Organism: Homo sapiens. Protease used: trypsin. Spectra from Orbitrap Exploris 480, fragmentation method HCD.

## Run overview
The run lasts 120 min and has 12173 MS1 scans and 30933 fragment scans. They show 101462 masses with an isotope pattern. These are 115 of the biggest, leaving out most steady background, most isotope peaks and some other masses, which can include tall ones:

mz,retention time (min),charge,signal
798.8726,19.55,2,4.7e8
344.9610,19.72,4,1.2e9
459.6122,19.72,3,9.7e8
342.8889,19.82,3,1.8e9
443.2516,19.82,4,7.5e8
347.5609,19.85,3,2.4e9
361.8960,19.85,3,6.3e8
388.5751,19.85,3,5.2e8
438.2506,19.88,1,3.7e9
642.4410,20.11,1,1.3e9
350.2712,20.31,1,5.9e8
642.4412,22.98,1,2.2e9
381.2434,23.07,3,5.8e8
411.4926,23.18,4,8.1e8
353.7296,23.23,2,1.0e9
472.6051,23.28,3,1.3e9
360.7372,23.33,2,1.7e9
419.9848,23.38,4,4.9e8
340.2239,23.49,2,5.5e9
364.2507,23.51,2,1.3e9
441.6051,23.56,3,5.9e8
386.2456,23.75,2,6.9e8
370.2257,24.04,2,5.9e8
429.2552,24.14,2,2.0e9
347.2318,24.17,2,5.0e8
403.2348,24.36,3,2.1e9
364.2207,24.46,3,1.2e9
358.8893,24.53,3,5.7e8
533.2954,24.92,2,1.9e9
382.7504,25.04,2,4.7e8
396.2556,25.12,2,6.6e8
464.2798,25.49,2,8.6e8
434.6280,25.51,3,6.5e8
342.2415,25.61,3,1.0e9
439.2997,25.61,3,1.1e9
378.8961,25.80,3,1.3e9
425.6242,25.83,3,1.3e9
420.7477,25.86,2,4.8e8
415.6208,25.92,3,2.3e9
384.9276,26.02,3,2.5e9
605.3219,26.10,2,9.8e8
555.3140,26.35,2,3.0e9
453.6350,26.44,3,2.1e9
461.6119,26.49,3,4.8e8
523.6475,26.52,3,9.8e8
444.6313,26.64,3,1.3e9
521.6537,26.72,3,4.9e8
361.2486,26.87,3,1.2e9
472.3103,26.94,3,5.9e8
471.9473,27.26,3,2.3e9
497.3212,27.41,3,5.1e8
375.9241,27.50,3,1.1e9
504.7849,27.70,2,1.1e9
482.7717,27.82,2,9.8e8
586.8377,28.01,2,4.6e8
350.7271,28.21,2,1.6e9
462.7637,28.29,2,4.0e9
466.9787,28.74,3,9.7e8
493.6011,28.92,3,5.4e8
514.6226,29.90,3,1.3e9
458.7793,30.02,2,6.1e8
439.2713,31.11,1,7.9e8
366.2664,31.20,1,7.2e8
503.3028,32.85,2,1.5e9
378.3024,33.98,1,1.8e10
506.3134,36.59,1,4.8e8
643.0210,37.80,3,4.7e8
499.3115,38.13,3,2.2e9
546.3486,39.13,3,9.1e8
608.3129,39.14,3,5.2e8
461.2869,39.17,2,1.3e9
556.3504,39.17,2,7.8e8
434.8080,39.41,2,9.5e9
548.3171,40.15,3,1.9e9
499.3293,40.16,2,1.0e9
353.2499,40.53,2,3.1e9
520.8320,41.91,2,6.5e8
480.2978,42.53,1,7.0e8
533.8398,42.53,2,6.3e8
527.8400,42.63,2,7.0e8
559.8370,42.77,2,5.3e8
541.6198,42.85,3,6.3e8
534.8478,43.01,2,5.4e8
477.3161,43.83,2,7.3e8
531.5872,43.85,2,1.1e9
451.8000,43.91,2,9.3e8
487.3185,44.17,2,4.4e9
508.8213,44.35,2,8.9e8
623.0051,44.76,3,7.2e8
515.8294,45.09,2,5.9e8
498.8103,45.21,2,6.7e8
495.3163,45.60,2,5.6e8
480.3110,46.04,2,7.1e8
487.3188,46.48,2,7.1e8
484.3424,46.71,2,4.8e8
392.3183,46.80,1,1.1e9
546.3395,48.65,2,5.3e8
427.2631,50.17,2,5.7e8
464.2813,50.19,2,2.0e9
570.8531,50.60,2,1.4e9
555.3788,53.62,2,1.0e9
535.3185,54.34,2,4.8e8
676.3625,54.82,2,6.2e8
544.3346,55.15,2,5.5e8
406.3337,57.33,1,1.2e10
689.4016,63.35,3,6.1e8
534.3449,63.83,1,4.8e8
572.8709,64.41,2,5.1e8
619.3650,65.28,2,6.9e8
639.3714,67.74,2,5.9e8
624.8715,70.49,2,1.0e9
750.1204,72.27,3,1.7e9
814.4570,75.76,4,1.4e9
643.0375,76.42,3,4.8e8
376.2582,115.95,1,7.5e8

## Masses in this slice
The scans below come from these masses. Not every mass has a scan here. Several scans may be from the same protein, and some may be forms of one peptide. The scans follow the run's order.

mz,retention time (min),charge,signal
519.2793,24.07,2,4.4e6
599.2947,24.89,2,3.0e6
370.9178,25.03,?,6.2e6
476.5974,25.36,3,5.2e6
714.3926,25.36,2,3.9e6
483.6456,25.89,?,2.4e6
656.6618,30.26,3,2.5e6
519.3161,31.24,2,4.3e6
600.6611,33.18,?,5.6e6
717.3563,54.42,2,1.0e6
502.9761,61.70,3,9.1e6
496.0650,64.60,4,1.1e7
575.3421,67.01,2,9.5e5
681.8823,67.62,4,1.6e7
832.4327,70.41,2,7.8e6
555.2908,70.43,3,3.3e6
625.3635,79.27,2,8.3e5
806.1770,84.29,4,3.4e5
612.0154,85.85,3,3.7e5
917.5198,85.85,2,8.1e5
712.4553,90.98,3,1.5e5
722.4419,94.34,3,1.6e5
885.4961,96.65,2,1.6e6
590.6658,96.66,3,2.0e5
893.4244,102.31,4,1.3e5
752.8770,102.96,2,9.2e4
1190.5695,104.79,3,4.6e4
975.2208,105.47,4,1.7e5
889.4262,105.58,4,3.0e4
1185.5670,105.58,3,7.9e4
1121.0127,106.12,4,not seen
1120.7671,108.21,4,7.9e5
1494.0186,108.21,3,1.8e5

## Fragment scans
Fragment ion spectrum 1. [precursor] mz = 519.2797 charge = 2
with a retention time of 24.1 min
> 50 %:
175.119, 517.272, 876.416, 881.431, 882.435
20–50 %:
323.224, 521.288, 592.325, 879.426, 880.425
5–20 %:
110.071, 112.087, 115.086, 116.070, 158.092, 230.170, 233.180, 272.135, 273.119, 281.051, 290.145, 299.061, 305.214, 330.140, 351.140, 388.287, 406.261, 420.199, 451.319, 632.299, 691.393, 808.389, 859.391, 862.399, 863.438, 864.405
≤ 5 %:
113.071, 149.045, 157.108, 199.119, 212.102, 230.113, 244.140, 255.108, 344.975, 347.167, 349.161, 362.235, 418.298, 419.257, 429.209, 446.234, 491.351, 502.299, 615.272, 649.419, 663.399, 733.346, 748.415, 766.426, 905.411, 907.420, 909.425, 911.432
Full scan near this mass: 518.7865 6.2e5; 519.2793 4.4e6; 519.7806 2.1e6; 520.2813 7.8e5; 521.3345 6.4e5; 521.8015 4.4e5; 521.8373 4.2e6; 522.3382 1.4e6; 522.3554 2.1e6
What each peak is: y1 (175.119), y2 (290.145), y3 (347.167), y4 (446.234), y5 (517.272), y6 (632.299), b1 (406.261), b2 (521.288), b3 (592.325), b4 (691.393), b5 (748.415), b6 (863.438), y1-H2O (157.108), y1-NH3 (158.092), y2-H2O (272.135), y2-NH3 (273.119), y3-NH3 (330.140), y4-NH3 (429.209), y6-NH3 (615.272), a4 (663.399), imm R-NH3 (112.087), tag ion (305.214)
Candidates, best first: {"[TMTpro]-TDAVGDR": "99%"}

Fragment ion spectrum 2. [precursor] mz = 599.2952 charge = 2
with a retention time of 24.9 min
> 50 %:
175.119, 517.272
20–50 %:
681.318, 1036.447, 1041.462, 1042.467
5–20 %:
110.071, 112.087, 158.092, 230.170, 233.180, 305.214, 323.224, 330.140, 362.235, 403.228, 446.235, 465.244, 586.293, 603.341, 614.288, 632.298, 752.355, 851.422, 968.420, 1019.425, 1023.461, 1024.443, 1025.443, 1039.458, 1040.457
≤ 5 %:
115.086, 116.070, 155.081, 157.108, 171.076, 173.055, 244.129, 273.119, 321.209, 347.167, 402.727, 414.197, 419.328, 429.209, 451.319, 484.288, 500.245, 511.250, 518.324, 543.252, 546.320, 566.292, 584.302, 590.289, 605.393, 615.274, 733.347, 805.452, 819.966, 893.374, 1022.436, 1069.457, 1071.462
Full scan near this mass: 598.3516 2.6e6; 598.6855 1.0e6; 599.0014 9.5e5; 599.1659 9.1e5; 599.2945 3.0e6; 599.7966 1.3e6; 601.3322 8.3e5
Relative to scan 1, the neutral mass is about 160.03 Da heavier. Recurring here: scan 1's y1, y3, y4, y5 and y6. Moved by the same mass: scan 1's b1 to 566.292 (b2 here), b2 to 681.318 (b3 here), b3 to 752.355 (b4 here), b4 to 851.422 (b5 here).
What each peak is: y1 (175.119), y3 (347.167), y4 (446.235), y5 (517.272), y6 (632.298), y7 (733.347), b1 (465.244), b2 (566.292), b3 (681.318), b4 (752.355), b5 (851.422), y1-H2O (157.108), y1-NH3 (158.092), y2-NH3 (273.119), y3-NH3 (330.140), y4-NH3 (429.209), y5-NH3 (500.245), y6-H2O (614.288), y6-NH3 (615.274), p-H2O²⁺ (590.289), internal GD (173.055), imm R-NH3 (112.087), tag ion (305.214)
Candidates, best first: {"[TMTpro]-C[Carbamidomethyl]TDAVGDR": "99%"}

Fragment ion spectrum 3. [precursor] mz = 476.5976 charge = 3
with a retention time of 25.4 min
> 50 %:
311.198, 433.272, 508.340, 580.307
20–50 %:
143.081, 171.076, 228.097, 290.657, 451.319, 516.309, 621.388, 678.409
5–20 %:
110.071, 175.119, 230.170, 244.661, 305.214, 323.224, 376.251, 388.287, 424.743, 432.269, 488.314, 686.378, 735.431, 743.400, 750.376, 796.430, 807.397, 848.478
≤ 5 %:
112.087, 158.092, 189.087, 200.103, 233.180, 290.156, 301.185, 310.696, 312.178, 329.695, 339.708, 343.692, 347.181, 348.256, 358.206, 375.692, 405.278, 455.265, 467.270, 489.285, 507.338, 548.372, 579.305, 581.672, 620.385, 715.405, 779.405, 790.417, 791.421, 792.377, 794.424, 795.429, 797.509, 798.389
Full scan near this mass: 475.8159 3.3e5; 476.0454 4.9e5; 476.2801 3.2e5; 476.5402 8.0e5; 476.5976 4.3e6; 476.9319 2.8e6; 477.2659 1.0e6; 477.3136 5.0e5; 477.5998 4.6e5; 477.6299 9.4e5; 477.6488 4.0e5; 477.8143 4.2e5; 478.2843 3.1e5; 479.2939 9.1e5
What each peak is: y1 (451.319), y2 (508.340), y3 (621.388), y3²⁺ (311.198), y4 (678.409), y4²⁺ (339.708), y5 (735.431), y6 (848.478), y6²⁺ (424.743), b1 (376.251), b2 (433.272), b3 (580.307), b5 (750.376), b6 (807.397), b3-CH4SO (516.309), b5-CH4SO (686.378), b6-CH4SO (743.400), a1 (348.256), a2 (405.278), a6 (779.405), p-CH4SO³⁺ (455.265), internal P[Oxidation]G-CO (143.081), internal P[Oxidation]G (171.076), internal P[Oxidation]GG (228.097), tag ion (305.214)
Candidates, best first: {"[TMTpro]-AGM[Oxidation]P[Oxidation]GGP[Oxidation]GK[TMTpro]": "90%"}

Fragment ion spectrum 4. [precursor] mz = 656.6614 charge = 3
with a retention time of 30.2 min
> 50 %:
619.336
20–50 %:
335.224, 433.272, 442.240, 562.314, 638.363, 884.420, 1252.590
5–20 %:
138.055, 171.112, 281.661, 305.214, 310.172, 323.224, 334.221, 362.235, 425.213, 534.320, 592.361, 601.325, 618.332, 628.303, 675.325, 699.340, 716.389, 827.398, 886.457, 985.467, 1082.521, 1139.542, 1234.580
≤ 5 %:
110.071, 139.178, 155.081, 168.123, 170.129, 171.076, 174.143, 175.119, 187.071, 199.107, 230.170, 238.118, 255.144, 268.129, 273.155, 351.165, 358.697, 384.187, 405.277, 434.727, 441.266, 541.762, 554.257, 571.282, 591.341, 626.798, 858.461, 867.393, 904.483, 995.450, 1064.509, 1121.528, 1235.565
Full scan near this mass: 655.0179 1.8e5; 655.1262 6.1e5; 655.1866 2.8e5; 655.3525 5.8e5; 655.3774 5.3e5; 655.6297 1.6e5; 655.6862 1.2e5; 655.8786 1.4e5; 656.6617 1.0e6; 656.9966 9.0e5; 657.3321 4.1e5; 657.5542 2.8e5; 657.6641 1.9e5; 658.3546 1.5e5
What each peak is: y1 (175.119), y4 (442.240), y5 (571.282), y6 (628.303), y7 (699.340), y8 (827.398), y9 (884.420), y10 (985.467), y11 (1082.521), y11²⁺ (541.762), y12 (1139.542), y13 (1252.590), y13²⁺ (626.798), y14²⁺ (675.325), b1 (362.235), b2 (433.272), b3 (562.314), b4 (619.336), b5 (716.389), b7 (886.457), y2-NH3 (255.144), y4-NH3 (425.213), y5-NH3 (554.257), y9-NH3 (867.393), y11-H2O (1064.509), y12-H2O (1121.528), y13-H2O (1234.580), y13-NH3 (1235.565), b4-H2O (601.325), a2 (405.277), a3 (534.320), a4 (591.341), a7 (858.461), internal GP (155.081), internal P[Oxidation]G (171.076), internal PT-CO (171.112), internal EG (187.071), internal PT (199.107), internal GPP[Oxidation] (268.129), internal PTGQ (384.187), tag ion (305.214)
Candidates, best first: {"[TMTpro]-GAEGPP[Oxidation]GPTGQAGEP[Oxidation]GPR": "75%", "something else": "25%"}

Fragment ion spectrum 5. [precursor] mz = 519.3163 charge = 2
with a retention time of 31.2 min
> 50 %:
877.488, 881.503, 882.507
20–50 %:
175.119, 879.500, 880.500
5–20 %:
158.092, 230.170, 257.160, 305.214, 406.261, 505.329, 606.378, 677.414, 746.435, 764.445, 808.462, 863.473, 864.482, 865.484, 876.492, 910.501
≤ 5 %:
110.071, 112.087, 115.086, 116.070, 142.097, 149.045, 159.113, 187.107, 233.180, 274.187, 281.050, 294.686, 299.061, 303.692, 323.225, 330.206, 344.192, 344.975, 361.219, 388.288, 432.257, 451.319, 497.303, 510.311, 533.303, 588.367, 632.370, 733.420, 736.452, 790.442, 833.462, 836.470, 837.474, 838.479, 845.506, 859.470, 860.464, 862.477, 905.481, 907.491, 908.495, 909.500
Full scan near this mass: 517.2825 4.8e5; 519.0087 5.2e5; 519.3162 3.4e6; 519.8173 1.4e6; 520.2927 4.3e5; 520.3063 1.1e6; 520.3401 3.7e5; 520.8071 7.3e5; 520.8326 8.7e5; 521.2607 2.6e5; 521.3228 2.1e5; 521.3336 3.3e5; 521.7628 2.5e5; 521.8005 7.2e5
What each peak is: y1 (175.119), y2 (274.187), y3 (361.219), y4 (432.257), y5 (533.303), y6 (632.370), b1 (406.261), b2 (505.329), b3 (606.378), b4 (677.414), b5 (764.445), y1-NH3 (158.092), y2-NH3 (257.160), y3-NH3 (344.192), b3-H2O (588.367), b5-H2O (746.435), b6-H2O (845.506), a5 (736.452), p-H2O²⁺ (510.311), imm R-NH3 (112.087), tag ion (305.214)
Candidates, best first: {"[TMTpro]-TVTASVR": "99%"}

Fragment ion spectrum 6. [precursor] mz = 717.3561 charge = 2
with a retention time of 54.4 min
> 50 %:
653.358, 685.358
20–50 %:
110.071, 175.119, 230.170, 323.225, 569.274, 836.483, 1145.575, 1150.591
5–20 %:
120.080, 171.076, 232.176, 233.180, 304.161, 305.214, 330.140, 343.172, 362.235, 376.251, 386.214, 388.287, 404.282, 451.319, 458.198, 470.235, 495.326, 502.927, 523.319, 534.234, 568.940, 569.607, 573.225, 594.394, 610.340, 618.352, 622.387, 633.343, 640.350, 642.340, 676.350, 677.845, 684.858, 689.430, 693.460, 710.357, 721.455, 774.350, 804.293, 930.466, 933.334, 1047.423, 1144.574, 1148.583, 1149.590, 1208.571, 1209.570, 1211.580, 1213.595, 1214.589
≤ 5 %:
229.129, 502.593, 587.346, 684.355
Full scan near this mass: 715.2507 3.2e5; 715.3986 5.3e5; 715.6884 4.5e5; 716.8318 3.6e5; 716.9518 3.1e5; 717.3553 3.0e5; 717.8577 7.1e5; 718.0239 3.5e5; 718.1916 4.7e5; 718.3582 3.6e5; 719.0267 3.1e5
What each peak is: y1 (175.119), y2 (304.161), b1 (376.251), b2 (523.319), b3 (622.387), b4 (721.455), b5 (836.483), y4-CH4SO (534.234), a2 (495.326), a3 (594.394), a4 (693.460), p-CH4SO²⁺ (685.358), imm F (120.080), tag ion (305.214)
Candidates, best first: {"[TMTpro]-AFVVDM[Oxidation]M[Oxidation]ER": "90%"}

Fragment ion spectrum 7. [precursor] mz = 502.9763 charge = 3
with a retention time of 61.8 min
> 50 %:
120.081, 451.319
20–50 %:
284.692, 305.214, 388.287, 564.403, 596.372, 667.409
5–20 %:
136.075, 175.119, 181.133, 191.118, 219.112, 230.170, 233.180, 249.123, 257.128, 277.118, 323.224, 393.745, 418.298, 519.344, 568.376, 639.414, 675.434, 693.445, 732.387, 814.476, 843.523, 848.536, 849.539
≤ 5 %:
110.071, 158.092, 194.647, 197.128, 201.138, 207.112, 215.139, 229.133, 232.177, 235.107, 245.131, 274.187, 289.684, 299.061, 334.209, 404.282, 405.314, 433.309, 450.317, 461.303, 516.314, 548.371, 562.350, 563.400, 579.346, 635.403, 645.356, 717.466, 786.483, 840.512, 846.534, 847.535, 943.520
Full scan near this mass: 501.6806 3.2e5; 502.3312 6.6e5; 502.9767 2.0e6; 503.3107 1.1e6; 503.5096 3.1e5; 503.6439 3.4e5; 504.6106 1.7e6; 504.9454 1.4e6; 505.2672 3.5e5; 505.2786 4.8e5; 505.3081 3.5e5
What each peak is: y1 (451.319), y2 (564.403), y3 (693.445), y4 (840.512), b2 (596.372), b3 (667.409), b3²⁺ (334.209), b4 (814.476), b5 (943.520), y1-H2O (433.309), y3-H2O (675.434), b2-NH3 (579.346), b2-H2O²⁺ (289.684), a1 (405.314), a2 (568.376), a3 (639.414), a4 (786.483), internal AF-CO (191.118), internal YA-CO (207.112), internal AF (219.112), internal YA (235.107), internal FE-CO (249.123), internal FE (277.118), imm F (120.081), imm Y (136.075), tag ion (305.214)
Candidates, best first: {"K[TMTpro]YAFELK[TMTpro]": "55%", "[TMTpro]-KYAFELK[TMTpro]": "20%", "something else": "25%"}
These differ only in where the modification sits.

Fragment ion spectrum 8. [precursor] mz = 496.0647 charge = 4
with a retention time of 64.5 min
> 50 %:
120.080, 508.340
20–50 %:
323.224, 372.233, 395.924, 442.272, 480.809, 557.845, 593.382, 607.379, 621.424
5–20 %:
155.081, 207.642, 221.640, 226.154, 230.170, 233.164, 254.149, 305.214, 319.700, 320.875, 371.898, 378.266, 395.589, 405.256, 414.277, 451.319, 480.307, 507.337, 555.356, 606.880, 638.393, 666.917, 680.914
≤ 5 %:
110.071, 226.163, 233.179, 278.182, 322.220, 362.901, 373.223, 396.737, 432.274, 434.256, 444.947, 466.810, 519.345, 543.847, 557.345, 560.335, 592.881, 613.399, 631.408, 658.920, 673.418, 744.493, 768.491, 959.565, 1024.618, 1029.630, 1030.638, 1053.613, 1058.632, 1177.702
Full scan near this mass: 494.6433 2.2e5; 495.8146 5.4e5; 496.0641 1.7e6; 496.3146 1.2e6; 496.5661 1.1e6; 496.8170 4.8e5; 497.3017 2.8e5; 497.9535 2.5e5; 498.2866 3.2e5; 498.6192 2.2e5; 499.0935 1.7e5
What each peak is: nothing assigned
Candidates, best first: unidentified

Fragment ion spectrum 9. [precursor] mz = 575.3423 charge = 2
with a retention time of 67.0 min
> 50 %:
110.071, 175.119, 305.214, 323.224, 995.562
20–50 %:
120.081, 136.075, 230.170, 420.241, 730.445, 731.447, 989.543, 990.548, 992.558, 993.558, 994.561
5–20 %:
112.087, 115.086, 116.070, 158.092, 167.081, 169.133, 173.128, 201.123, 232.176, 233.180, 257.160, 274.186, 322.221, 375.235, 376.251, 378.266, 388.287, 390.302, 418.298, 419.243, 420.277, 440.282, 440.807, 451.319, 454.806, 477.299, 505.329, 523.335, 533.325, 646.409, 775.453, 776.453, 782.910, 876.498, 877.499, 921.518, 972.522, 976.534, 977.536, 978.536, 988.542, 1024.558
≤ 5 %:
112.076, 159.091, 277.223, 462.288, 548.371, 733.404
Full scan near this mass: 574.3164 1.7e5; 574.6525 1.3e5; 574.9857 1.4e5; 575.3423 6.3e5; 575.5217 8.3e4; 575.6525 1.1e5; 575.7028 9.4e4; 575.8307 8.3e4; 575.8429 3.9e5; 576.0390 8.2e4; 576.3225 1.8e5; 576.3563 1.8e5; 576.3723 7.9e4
What each peak is: y1 (175.119), y2 (274.186), y3 (375.235), y6 (730.445), b1 (420.241), b2 (533.325), b3 (646.409), b4 (775.453), b5 (876.498), y1-NH3 (158.092), y2-NH3 (257.160), a2 (505.329), imm R-NH3 (112.087), tag ion (305.214)
Candidates, best first: {"[TMTpro]-DLLETVR": "98%"}

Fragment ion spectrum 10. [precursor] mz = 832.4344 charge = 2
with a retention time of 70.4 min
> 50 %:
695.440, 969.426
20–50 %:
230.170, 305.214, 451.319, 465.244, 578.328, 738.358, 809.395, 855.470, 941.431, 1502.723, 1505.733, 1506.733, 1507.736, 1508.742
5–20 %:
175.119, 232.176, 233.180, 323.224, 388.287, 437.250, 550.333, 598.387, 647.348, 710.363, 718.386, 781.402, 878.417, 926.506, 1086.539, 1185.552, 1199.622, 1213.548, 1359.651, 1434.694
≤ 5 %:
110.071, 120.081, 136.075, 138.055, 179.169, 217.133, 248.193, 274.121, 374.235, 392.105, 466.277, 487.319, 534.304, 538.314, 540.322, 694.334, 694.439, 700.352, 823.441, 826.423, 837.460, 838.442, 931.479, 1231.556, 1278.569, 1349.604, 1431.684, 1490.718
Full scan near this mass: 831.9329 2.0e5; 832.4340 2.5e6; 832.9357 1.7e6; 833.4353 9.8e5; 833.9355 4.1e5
What each peak is: y1 (451.319), y2 (598.387), y3 (695.440), y4 (855.470), y5 (926.506), y6 (1086.539), y7 (1199.622), b1 (465.244), b2 (578.328), b3 (738.358), b4 (809.395), b5 (969.426), b7 (1213.548), y4-H2O (837.460), y4-NH3 (838.442), a1 (437.250), a2 (550.333), a3 (710.363), a4 (781.402), a5 (941.431), a7 (1185.552), internal LC[Carbamidomethyl] (274.121), internal C[Carbamidomethyl]AC[Carbamidomethyl] (392.105), imm F (120.081), tag ion (305.214)
Candidates, best first: {"[TMTpro]-C[Carbamidomethyl]LC[Carbamidomethyl]AC[Carbamidomethyl]PFK[TMTpro]": "99%"}

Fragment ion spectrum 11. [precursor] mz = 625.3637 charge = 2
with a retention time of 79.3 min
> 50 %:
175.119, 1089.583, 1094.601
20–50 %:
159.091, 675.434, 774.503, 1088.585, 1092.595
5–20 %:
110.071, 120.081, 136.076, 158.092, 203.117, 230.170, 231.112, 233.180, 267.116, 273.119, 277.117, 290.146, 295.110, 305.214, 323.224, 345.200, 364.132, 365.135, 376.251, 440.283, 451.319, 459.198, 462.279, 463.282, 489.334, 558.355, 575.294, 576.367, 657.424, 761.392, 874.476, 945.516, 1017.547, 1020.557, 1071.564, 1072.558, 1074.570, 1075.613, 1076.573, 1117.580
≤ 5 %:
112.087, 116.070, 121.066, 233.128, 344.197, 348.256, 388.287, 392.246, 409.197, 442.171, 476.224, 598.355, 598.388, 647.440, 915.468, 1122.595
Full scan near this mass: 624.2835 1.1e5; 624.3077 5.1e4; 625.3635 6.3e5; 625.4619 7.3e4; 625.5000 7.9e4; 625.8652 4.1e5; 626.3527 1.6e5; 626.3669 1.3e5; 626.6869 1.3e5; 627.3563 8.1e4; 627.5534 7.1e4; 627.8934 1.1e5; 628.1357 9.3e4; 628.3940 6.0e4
What each peak is: y1 (175.119), y2 (290.146), y3 (476.224), y4 (575.294), y6 (761.392), y7 (874.476), b1 (376.251), b2 (489.334), b3 (576.367), b4 (675.434), b5 (774.503), b7 (1075.613), y1-NH3 (158.092), y2-NH3 (273.119), y3-NH3 (459.198), b3-H2O (558.355), b4-H2O (657.424), a1 (348.256), a4 (647.440), imm R-NH3 (112.087), imm W (159.091), tag ion (305.214)
Candidates, best first: {"[TMTpro]-ALSVVWDR": "99%"}

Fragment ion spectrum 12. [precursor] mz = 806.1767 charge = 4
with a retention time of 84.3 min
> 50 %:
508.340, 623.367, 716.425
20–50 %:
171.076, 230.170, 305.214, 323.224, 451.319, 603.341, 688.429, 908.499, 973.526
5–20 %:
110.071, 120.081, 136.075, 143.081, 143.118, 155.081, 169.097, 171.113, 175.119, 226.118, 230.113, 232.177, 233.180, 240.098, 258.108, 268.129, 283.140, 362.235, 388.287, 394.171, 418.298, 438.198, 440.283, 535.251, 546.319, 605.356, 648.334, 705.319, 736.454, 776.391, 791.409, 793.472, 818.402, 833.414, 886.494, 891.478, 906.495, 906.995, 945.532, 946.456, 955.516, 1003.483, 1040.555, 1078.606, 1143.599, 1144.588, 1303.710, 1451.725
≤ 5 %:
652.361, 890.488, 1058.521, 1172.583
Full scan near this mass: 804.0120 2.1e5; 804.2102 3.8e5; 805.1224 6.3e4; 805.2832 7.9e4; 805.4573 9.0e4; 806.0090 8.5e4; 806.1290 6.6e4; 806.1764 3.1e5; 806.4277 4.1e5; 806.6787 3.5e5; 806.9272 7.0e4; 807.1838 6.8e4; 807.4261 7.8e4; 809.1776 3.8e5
What each peak is: y1 (451.319), y2 (508.340), y3 (623.367), y4 (736.454), y5 (793.472), y6 (908.499), y8 (1078.606), y11 (1303.710), y11²⁺ (652.361), y16²⁺ (906.495), b1 (362.235), b3 (546.319), b4 (603.341), b5 (716.425), b7 (886.494), b8 (973.526), b10 (1143.599), y3-H2O (605.356), y6-H2O (890.488), y6-NH3 (891.478), b8-H2O (955.516), a5 (688.429), a8 (945.532), internal P[Oxidation]G-CO (143.081), internal GL-CO (143.118), internal GP (155.081), internal PA (169.097), internal P[Oxidation]G (171.076), internal GL (171.113), internal GPA (226.118), internal P[Oxidation]GS-H2O (240.098), internal P[Oxidation]GS (258.108), internal P[Oxidation]GP (268.129), internal QGP (283.140), internal P[Oxidation]GPP[Oxidation]G (438.198), internal P[Oxidation]GPP[Oxidation]GP (535.251), tag ion (305.214), y16²⁺ 13C (906.995)
Candidates, best first: {"[TMTpro]-GPSGLP[Oxidation]GSP[Oxidation]GPP[Oxidation]GPP[Oxidation]GIQGPAGLDGLDGK[TMTpro]": "60%", "something else": "40%"}

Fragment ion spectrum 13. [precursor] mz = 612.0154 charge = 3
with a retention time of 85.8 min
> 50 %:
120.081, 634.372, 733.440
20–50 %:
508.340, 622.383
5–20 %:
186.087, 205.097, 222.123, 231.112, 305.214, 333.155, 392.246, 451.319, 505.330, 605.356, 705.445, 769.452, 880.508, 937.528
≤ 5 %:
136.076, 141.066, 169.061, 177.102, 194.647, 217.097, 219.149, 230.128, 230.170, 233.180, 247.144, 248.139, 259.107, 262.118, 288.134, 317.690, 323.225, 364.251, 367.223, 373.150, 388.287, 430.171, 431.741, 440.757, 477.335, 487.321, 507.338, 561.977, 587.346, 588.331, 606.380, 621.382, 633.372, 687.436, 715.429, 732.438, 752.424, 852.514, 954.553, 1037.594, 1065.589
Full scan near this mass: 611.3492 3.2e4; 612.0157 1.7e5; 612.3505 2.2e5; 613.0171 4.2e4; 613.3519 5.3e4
What each peak is: y1 (451.319), y2 (508.340), y3 (622.383), y4 (769.452), b1 (392.246), b2 (505.330), b3 (634.372), b4 (733.440), b5 (880.508), b6 (937.528), b7 (1065.589), y3-NH3 (605.356), y4-NH3 (752.424), b2-H2O (487.321), b4-H2O (715.429), a1 (364.251), a2 (477.335), a3 (606.380), a4 (705.445), a5 (852.514), a7 (1037.594), internal FG-CO (177.102), internal GQ (186.087), internal FG (205.097), internal VF-CO (219.149), internal VF (247.144), internal FN (262.118), internal FGQ (333.155), imm F (120.081), tag ion (305.214)
Candidates, best first: {"[TMTpro]-SIEVFGQFNGK[TMTpro]": "99%"}

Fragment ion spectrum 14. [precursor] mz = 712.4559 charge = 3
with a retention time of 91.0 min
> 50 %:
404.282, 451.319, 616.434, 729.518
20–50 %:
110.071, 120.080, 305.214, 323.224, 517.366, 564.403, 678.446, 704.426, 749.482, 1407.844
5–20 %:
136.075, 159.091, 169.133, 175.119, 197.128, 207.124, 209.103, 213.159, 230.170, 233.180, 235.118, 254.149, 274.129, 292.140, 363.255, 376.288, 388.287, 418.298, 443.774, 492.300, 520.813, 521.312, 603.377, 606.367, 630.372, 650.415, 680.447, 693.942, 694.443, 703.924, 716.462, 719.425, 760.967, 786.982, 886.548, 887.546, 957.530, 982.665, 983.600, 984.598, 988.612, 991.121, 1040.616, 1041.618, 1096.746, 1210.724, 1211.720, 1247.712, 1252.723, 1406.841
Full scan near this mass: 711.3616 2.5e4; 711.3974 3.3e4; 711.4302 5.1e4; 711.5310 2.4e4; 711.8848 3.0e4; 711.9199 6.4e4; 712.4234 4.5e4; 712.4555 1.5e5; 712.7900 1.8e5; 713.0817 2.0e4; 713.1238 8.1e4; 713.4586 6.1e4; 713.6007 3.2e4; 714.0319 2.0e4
What each peak is: y1 (451.319), y2 (564.403), y3 (678.446), y4 (749.482), y5 (886.548), y5²⁺ (443.774), y6 (983.600), y6²⁺ (492.300), y7 (1040.616), y7²⁺ (520.813), y9 (1210.724), y11 (1406.841), y11²⁺ (703.924), b1 (404.282), b2 (517.366), b3 (616.434), b4 (729.518), b7 (982.665), b11²⁺ (693.942), a1 (376.288), internal PV-CO (169.133), internal PV (197.128), internal PH-CO (207.124), internal HA (209.103), internal IV (213.159), internal PH (235.118), internal PVG (254.149), internal GPH (292.140), imm H (110.071), tag ion (305.214), y7 13C (1041.618), y9 13C (1211.720)
Candidates, best first: {"[TMTpro]-VIVIPVGIGPHANLK[TMTpro]": "99%"}

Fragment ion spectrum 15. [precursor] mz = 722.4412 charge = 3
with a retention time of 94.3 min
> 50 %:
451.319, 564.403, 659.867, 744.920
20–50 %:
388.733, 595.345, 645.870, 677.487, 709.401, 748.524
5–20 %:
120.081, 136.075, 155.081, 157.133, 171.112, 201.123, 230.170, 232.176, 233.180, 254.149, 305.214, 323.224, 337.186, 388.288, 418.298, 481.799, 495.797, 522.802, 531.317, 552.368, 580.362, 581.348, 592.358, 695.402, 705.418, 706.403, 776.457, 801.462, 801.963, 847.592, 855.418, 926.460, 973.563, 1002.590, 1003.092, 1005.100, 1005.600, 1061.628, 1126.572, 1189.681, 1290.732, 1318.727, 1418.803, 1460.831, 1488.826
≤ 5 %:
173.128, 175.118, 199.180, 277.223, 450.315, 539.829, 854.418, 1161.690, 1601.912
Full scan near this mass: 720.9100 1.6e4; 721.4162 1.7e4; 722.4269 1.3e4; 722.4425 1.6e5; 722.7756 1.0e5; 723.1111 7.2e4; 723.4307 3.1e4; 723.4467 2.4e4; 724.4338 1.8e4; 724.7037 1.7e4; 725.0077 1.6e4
What each peak is: y1 (451.319), y2 (564.403), y3 (677.487), y4 (748.524), y5 (847.592), b4 (776.457), b4²⁺ (388.733), b6²⁺ (495.797), b7 (1061.628), b7²⁺ (531.317), b8 (1189.681), b8²⁺ (595.345), b9 (1318.727), b9²⁺ (659.867), b10²⁺ (709.401), b11 (1488.826), b11²⁺ (744.920), b12 (1601.912), b12²⁺ (801.462), b6-NH3 (973.563), b7-NH3²⁺ (522.802), a8 (1161.690), a9 (1290.732), a11 (1460.831), internal VA (171.112), tag ion (305.214), b12²⁺ 13C (801.963)
Candidates, best first: {"[TMTpro]-SRLDTLAQEVALLK[TMTpro]": "99%"}

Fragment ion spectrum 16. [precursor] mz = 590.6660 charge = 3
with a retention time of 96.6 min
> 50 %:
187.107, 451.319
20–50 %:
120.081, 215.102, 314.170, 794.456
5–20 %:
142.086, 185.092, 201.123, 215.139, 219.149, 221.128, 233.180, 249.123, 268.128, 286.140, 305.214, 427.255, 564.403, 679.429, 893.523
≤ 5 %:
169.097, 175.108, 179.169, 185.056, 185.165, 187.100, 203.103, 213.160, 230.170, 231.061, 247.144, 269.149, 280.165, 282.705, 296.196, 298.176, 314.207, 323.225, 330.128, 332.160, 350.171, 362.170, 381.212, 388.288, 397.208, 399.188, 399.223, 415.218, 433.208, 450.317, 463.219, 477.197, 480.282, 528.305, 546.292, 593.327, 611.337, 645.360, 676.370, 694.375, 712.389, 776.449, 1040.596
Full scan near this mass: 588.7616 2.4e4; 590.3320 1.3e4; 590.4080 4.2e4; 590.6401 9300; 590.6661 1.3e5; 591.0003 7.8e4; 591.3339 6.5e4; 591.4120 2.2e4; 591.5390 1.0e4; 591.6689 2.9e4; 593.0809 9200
What each peak is: y1 (451.319), y2 (564.403), y2²⁺ (282.705), y3 (679.429), y4 (794.456), y5 (893.523), y6 (1040.596), b2 (215.102), b3 (314.170), b4 (427.255), b5 (528.305), y4-H2O (776.449), b6-H2O (611.337), b7-H2O (712.389), a2 (187.107), internal TT-CO (175.108), internal TT-H2O (185.092), internal VL-CO (185.165), internal TT (203.103), internal VL (213.160), internal LT (215.139), internal FV-CO (219.149), internal TF-CO (221.128), internal DD (231.061), internal FV (247.144), internal TF (249.123), internal VLT-H2O (296.196), internal VLT (314.207), internal VDD (330.128), internal TTF-H2O (332.160), internal TTF (350.171), internal FVD (362.170), internal TFVD (463.219), internal FVDD (477.197), imm F (120.081), tag ion (305.214)
Candidates, best first: {"DVVLTTTFVDDIK[TMTpro]": "99%"}

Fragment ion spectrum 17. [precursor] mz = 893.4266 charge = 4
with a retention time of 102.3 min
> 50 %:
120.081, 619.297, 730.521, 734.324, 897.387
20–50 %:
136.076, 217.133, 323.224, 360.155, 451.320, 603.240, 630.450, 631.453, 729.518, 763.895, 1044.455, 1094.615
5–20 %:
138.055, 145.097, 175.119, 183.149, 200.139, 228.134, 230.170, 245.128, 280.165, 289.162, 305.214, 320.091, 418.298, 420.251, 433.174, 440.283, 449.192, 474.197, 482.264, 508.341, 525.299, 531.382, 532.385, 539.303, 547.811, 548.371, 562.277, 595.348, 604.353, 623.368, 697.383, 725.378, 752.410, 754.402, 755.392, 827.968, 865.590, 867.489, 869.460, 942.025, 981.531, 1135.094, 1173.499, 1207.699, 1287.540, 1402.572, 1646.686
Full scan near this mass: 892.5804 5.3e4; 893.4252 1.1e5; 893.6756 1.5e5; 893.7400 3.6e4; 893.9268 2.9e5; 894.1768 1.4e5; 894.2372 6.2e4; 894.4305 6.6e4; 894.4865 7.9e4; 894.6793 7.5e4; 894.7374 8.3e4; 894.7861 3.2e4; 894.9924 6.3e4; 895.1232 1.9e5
What each peak is: y1 (175.119), y2 (289.162), y3 (449.192), y4 (562.277), y5 (619.297), y6 (734.324), y7 (897.387), y8 (1044.455), y9 (1173.499), y10 (1287.540), y11 (1402.572), y13 (1646.686), b4 (697.383), b5 (754.402), b6 (867.489), b7 (981.531), b8 (1094.615), b9 (1207.699), internal IN-CO (200.139), internal PF-CO (217.133), internal IN (228.134), internal PF (245.128), internal GM[Oxidation]D (320.091), internal PFD (360.155), internal LGM[Oxidation]D (433.174), internal PFDN (474.197), internal PFDNE (603.240), imm F (120.081), imm Y (136.076), tag ion (305.214)
Candidates, best first: {"[TMTpro]-TAGYGINILGM[Oxidation]DPLSTPFDNEFYN[Deamidated]GLC[Carbamidomethyl]NR": "90%", "[TMTpro]-TAGYGINILGMDP[Oxidation]LSTPFDNEFYN[Deamidated]GLC[Carbamidomethyl]NR": "5%"}
These differ only in where the modification sits.

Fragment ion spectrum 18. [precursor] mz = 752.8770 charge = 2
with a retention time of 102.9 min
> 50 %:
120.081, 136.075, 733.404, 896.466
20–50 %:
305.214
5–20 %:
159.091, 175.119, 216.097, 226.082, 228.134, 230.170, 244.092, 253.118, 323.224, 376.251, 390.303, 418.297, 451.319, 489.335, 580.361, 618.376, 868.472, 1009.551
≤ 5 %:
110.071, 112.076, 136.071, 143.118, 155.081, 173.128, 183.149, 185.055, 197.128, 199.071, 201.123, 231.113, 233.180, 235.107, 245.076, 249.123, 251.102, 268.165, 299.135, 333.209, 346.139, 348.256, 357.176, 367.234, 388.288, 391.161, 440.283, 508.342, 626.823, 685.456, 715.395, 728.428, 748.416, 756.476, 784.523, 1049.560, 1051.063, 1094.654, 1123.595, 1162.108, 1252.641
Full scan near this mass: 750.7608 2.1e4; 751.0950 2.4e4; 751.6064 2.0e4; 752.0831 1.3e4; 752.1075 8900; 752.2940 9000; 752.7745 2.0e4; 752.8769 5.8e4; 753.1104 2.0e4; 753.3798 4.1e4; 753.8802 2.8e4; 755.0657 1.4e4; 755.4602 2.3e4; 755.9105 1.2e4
What each peak is: y2 (253.118), b1 (376.251), b2 (489.335), b3 (618.376), b4 (733.404), b5 (896.466), b6 (1009.551), b7 (1123.595), b8 (1252.641), y2-H2O (235.107), b4-H2O (715.395), a1 (348.256), a5 (868.472), internal NE-CO (216.097), internal NE-H2O (226.082), internal IN (228.134), internal NE (244.092), internal ED (245.076), internal INE (357.176), internal NEF (391.161), imm F (120.081), imm Y (136.075), tag ion (305.214)
Candidates, best first: {"[TMTpro]-AIEDYINEFS": "99%"}

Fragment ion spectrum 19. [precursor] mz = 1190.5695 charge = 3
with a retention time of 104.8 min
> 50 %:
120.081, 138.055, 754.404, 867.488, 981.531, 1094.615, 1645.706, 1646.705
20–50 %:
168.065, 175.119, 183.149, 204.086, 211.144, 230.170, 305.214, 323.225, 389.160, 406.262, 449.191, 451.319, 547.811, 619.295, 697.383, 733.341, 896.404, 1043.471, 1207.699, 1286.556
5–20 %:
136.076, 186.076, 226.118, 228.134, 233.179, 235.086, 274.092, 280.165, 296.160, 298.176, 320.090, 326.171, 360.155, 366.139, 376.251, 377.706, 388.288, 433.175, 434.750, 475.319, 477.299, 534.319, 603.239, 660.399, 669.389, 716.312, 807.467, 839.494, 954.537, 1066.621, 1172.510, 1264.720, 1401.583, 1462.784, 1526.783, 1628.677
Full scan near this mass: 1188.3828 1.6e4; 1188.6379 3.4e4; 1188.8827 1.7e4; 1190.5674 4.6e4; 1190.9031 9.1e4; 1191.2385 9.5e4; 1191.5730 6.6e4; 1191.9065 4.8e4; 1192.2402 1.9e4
Relative to scan 17, the neutral mass is about 0.99 Da lighter. Shared peaks include scan 17's b5, b6, b7, b8, b9, y1, y3 and y5. Shifted by that mass: that scan's y6 to 733.341, y7 to 896.404, y8 to 1043.471, y9 to 1172.510, y10 to 1286.556.
What each peak is: y1 (175.119), y3 (449.191), y5 (619.295), y6 (733.341), y7 (896.404), y8 (1043.471), y9 (1172.510), y10 (1286.556), y11 (1401.583), y13 (1645.706), b1 (406.262), b2 (477.299), b3 (534.319), b4 (697.383), b5 (754.404), b6 (867.488), b7 (981.531), b8 (1094.615), b9 (1207.699), b10 (1264.720), b12 (1526.783), y6-NH3 (716.312), y13-NH3 (1628.677), b12-CH4SO (1462.784), a4 (669.389), a6 (839.494), a8 (1066.621), internal PL-CO (183.149), internal PL (211.144), internal IN (228.134), internal PLS-H2O (280.165), internal PLS (298.176), internal GM[Oxidation]D (320.090), internal DPL (326.171), internal PFD (360.155), internal LGM[Oxidation]D (433.175), internal PFDNE (603.239), imm F (120.081), imm Y (136.076), tag ion (305.214), y13 13C (1646.705)
Candidates, best first: {"[TMTpro]-TAGYGINILGM[Oxidation]DPLSTPFDNEFYNGLC[Carbamidomethyl]NR": "99%"}

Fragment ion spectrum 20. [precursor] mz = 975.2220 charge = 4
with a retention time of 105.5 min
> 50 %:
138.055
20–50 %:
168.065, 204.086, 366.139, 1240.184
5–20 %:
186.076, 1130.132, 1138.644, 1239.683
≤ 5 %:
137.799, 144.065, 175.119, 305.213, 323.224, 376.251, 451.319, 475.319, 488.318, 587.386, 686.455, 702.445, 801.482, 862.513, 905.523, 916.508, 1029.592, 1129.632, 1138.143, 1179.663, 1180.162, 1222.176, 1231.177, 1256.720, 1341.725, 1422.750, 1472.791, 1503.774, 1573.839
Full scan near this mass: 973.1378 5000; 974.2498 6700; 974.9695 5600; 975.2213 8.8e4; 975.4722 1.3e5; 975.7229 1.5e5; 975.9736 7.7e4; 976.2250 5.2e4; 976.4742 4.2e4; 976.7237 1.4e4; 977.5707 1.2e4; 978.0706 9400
What each peak is: nothing assigned
Candidates, best first: none found

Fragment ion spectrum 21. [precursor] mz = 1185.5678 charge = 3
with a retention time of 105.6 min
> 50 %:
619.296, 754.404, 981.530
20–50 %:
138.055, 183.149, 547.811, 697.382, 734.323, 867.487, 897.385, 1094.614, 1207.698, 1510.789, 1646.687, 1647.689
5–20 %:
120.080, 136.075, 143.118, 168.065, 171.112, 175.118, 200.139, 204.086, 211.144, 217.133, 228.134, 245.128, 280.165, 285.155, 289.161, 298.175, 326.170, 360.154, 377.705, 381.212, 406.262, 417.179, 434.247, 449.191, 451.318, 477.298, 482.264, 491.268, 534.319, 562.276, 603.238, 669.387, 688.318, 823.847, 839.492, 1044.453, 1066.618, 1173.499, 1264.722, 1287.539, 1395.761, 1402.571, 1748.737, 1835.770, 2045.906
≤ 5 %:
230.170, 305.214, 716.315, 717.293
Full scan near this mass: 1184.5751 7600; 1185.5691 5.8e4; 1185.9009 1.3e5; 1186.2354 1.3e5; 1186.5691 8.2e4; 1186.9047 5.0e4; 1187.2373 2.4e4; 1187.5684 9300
Against scan 17, the neutral mass is about 16.00 Da lighter. The peaks in common include that scan's y5, y6, y7, y8, y9, y10, y11 and y13.
What each peak is: y1 (175.118), y2 (289.161), y3 (449.191), y4 (562.276), y5 (619.296), y6 (734.323), y7 (897.385), y8 (1044.453), y9 (1173.499), y10 (1287.539), y11 (1402.571), y13 (1646.687), y13²⁺ (823.847), b1 (406.262), b2 (477.298), b3 (534.319), b4 (697.382), b5 (754.404), b6 (867.487), b7 (981.530), b8 (1094.614), b9 (1207.698), b10 (1264.722), b11 (1395.761), b12 (1510.789), y6-NH3 (717.293), a4 (669.387), a6 (839.492), a8 (1066.618), internal GI-CO (143.118), internal GI (171.112), internal PL-CO (183.149), internal IN-CO (200.139), internal PL (211.144), internal PF-CO (217.133), internal IN (228.134), internal PF (245.128), internal PLS-H2O (280.165), internal GIN (285.155), internal PLS (298.175), internal DPL (326.170), internal PFD (360.154), internal LGMD (417.179), internal PFDNE (603.238), imm F (120.080), imm Y (136.075), tag ion (305.214), y13 13C (1647.689)
Candidates, best first: {"[TMTpro]-TAGYGINILGMDPLSTPFDNEFYN[Deamidated]GLC[Carbamidomethyl]NR": "99%"}

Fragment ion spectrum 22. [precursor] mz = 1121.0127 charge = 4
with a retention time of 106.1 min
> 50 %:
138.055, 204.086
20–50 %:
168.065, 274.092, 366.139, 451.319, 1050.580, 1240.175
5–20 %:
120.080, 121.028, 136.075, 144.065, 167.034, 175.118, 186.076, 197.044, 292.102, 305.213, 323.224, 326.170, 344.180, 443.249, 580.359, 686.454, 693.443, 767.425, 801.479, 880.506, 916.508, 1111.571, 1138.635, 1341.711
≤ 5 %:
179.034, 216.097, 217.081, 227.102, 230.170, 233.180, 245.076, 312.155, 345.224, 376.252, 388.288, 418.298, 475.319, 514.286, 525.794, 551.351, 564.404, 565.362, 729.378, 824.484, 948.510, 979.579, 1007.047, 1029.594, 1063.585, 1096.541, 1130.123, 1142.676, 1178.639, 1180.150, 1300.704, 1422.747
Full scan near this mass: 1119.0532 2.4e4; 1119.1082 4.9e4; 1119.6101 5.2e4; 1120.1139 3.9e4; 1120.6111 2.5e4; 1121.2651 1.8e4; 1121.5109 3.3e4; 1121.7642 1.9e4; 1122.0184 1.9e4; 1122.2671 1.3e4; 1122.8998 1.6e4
What each peak is: nothing assigned
Candidates, best first: no reliable match

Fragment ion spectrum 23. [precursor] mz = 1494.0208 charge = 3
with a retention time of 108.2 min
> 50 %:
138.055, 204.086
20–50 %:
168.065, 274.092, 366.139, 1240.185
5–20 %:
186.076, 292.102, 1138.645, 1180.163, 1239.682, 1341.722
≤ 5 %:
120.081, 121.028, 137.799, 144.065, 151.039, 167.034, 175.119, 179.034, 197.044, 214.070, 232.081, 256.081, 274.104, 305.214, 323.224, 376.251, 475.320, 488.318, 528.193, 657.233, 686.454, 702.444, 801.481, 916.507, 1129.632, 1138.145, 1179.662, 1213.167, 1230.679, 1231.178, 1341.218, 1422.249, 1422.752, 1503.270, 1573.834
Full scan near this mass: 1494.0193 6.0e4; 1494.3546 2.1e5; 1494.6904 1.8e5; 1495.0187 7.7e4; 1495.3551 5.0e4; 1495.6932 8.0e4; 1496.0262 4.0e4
What each peak is: y1 (175.119), y4 (488.318), y6 (686.454), y7 (801.481), y8 (916.507), y14 (1573.834), b1 (376.251), b2 (475.320), b4 (702.444), y11-NH3 (1239.682), HexNAc fragment (138.055), HexNAc fragment (144.065), HexNAc-2H2O (168.065), HexNAc-H2O (186.076), HexNAc (204.086), NeuAc-H2O (274.092), NeuAc (292.102), HexHexNAc (366.139), Hex2HexNAc (528.193), HexHexNAcNeuAc (657.233), Y0²⁺ (1138.145), Y2²⁺ (1341.218), Y3²⁺ (1422.249), Y4²⁺ (1503.270), tag ion (305.214), Y2²⁺ 13C (1341.722), Y3²⁺ 13C (1422.752)
Candidates, best first: {"[TMTpro]-AVN[Glycan:HexNAc4Hex5NeuAc2]ITSENLIDDVVSLIR": "90%"}

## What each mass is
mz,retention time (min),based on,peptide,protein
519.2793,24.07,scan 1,[TMTpro]-TDAVGDR,C9
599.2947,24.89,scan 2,[TMTpro]-C[Carbamidomethyl]TDAVGDR,C9
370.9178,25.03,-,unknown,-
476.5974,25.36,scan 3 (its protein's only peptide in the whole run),[TMTpro]-AGM[Oxidation]P[Oxidation]GGP[Oxidation]GK[TMTpro],COL16A1 (rests on one peptide)
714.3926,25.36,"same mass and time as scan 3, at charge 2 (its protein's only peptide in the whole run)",[TMTpro]-AGM[Oxidation]P[Oxidation]GGP[Oxidation]GK[TMTpro],COL16A1 (rests on one peptide)
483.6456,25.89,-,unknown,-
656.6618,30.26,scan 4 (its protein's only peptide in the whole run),[TMTpro]-GAEGPP[Oxidation]GPTGQAGEP[Oxidation]GPR (uncertain),"COL5A3, if the peptide is right (rests on one peptide)"
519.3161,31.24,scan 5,[TMTpro]-TVTASVR,VWF
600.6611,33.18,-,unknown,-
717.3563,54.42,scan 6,[TMTpro]-AFVVDM[Oxidation]M[Oxidation]ER,VWF
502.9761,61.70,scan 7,K[TMTpro]YAFELK[TMTpro] (uncertain),"C9 (or a close relative), if the peptide is right"
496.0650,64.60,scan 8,unknown,-
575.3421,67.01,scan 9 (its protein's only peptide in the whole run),[TMTpro]-DLLETVR,UTRN (rests on one peptide)
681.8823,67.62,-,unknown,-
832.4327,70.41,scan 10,[TMTpro]-C[Carbamidomethyl]LC[Carbamidomethyl]AC[Carbamidomethyl]PFK[TMTpro],C9
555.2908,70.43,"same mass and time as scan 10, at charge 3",[TMTpro]-C[Carbamidomethyl]LC[Carbamidomethyl]AC[Carbamidomethyl]PFK[TMTpro],C9
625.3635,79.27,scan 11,[TMTpro]-ALSVVWDR,VWF
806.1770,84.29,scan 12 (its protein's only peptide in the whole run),[TMTpro]-GPSGLP[Oxidation]GSP[Oxidation]GPP[Oxidation]GPP[Oxidation]GIQGPAGLDGLDGK[TMTpro] (uncertain),"COL16A1, if the peptide is right (rests on one peptide)"
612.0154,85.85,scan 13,[TMTpro]-SIEVFGQFNGK[TMTpro],C9
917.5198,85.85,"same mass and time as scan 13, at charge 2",[TMTpro]-SIEVFGQFNGK[TMTpro],C9
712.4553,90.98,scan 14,[TMTpro]-VIVIPVGIGPHANLK[TMTpro],VWF
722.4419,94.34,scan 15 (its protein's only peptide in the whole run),[TMTpro]-SRLDTLAQEVALLK[TMTpro],CLEC3B (rests on one peptide)
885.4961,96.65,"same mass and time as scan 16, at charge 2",DVVLTTTFVDDIK[TMTpro],C9
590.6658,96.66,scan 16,DVVLTTTFVDDIK[TMTpro],C9
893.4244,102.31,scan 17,[TMTpro]-TAGYGINILGM[Oxidation]DPLSTPFDNEFYN[Deamidated]GLC[Carbamidomethyl]NR (site uncertain),C9
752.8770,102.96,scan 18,[TMTpro]-AIEDYINEFS,C9
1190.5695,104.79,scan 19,[TMTpro]-TAGYGINILGM[Oxidation]DPLSTPFDNEFYNGLC[Carbamidomethyl]NR,C9
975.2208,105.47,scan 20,unknown,-
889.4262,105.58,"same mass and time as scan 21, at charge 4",[TMTpro]-TAGYGINILGMDPLSTPFDNEFYN[Deamidated]GLC[Carbamidomethyl]NR,C9
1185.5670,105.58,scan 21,[TMTpro]-TAGYGINILGMDPLSTPFDNEFYN[Deamidated]GLC[Carbamidomethyl]NR,C9
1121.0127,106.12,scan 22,unknown,-
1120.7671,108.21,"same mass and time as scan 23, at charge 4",[TMTpro]-AVN[Glycan:HexNAc4Hex5NeuAc2]ITSENLIDDVVSLIR,C9
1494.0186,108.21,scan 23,[TMTpro]-AVN[Glycan:HexNAc4Hex5NeuAc2]ITSENLIDDVVSLIR,C9

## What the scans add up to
- Scans 1, 2, 10, 13, 16, 17, 18, 19, 21 and 23: 8 peptides of Complement component C9 (C9, P02748). These scans cover residues 66-76, 78-85, 155-183, 312-324, 413-430, 497-506 and 526-533 of its 559 residues. Scan 7 may belong here too.
- Scans 5, 6, 11 and 14: 4 peptides of von Willebrand factor (VWF, P04275). These scans cover residues 485-491, 969-976, 1298-1306 and 1409-1423 of its 2813 residues.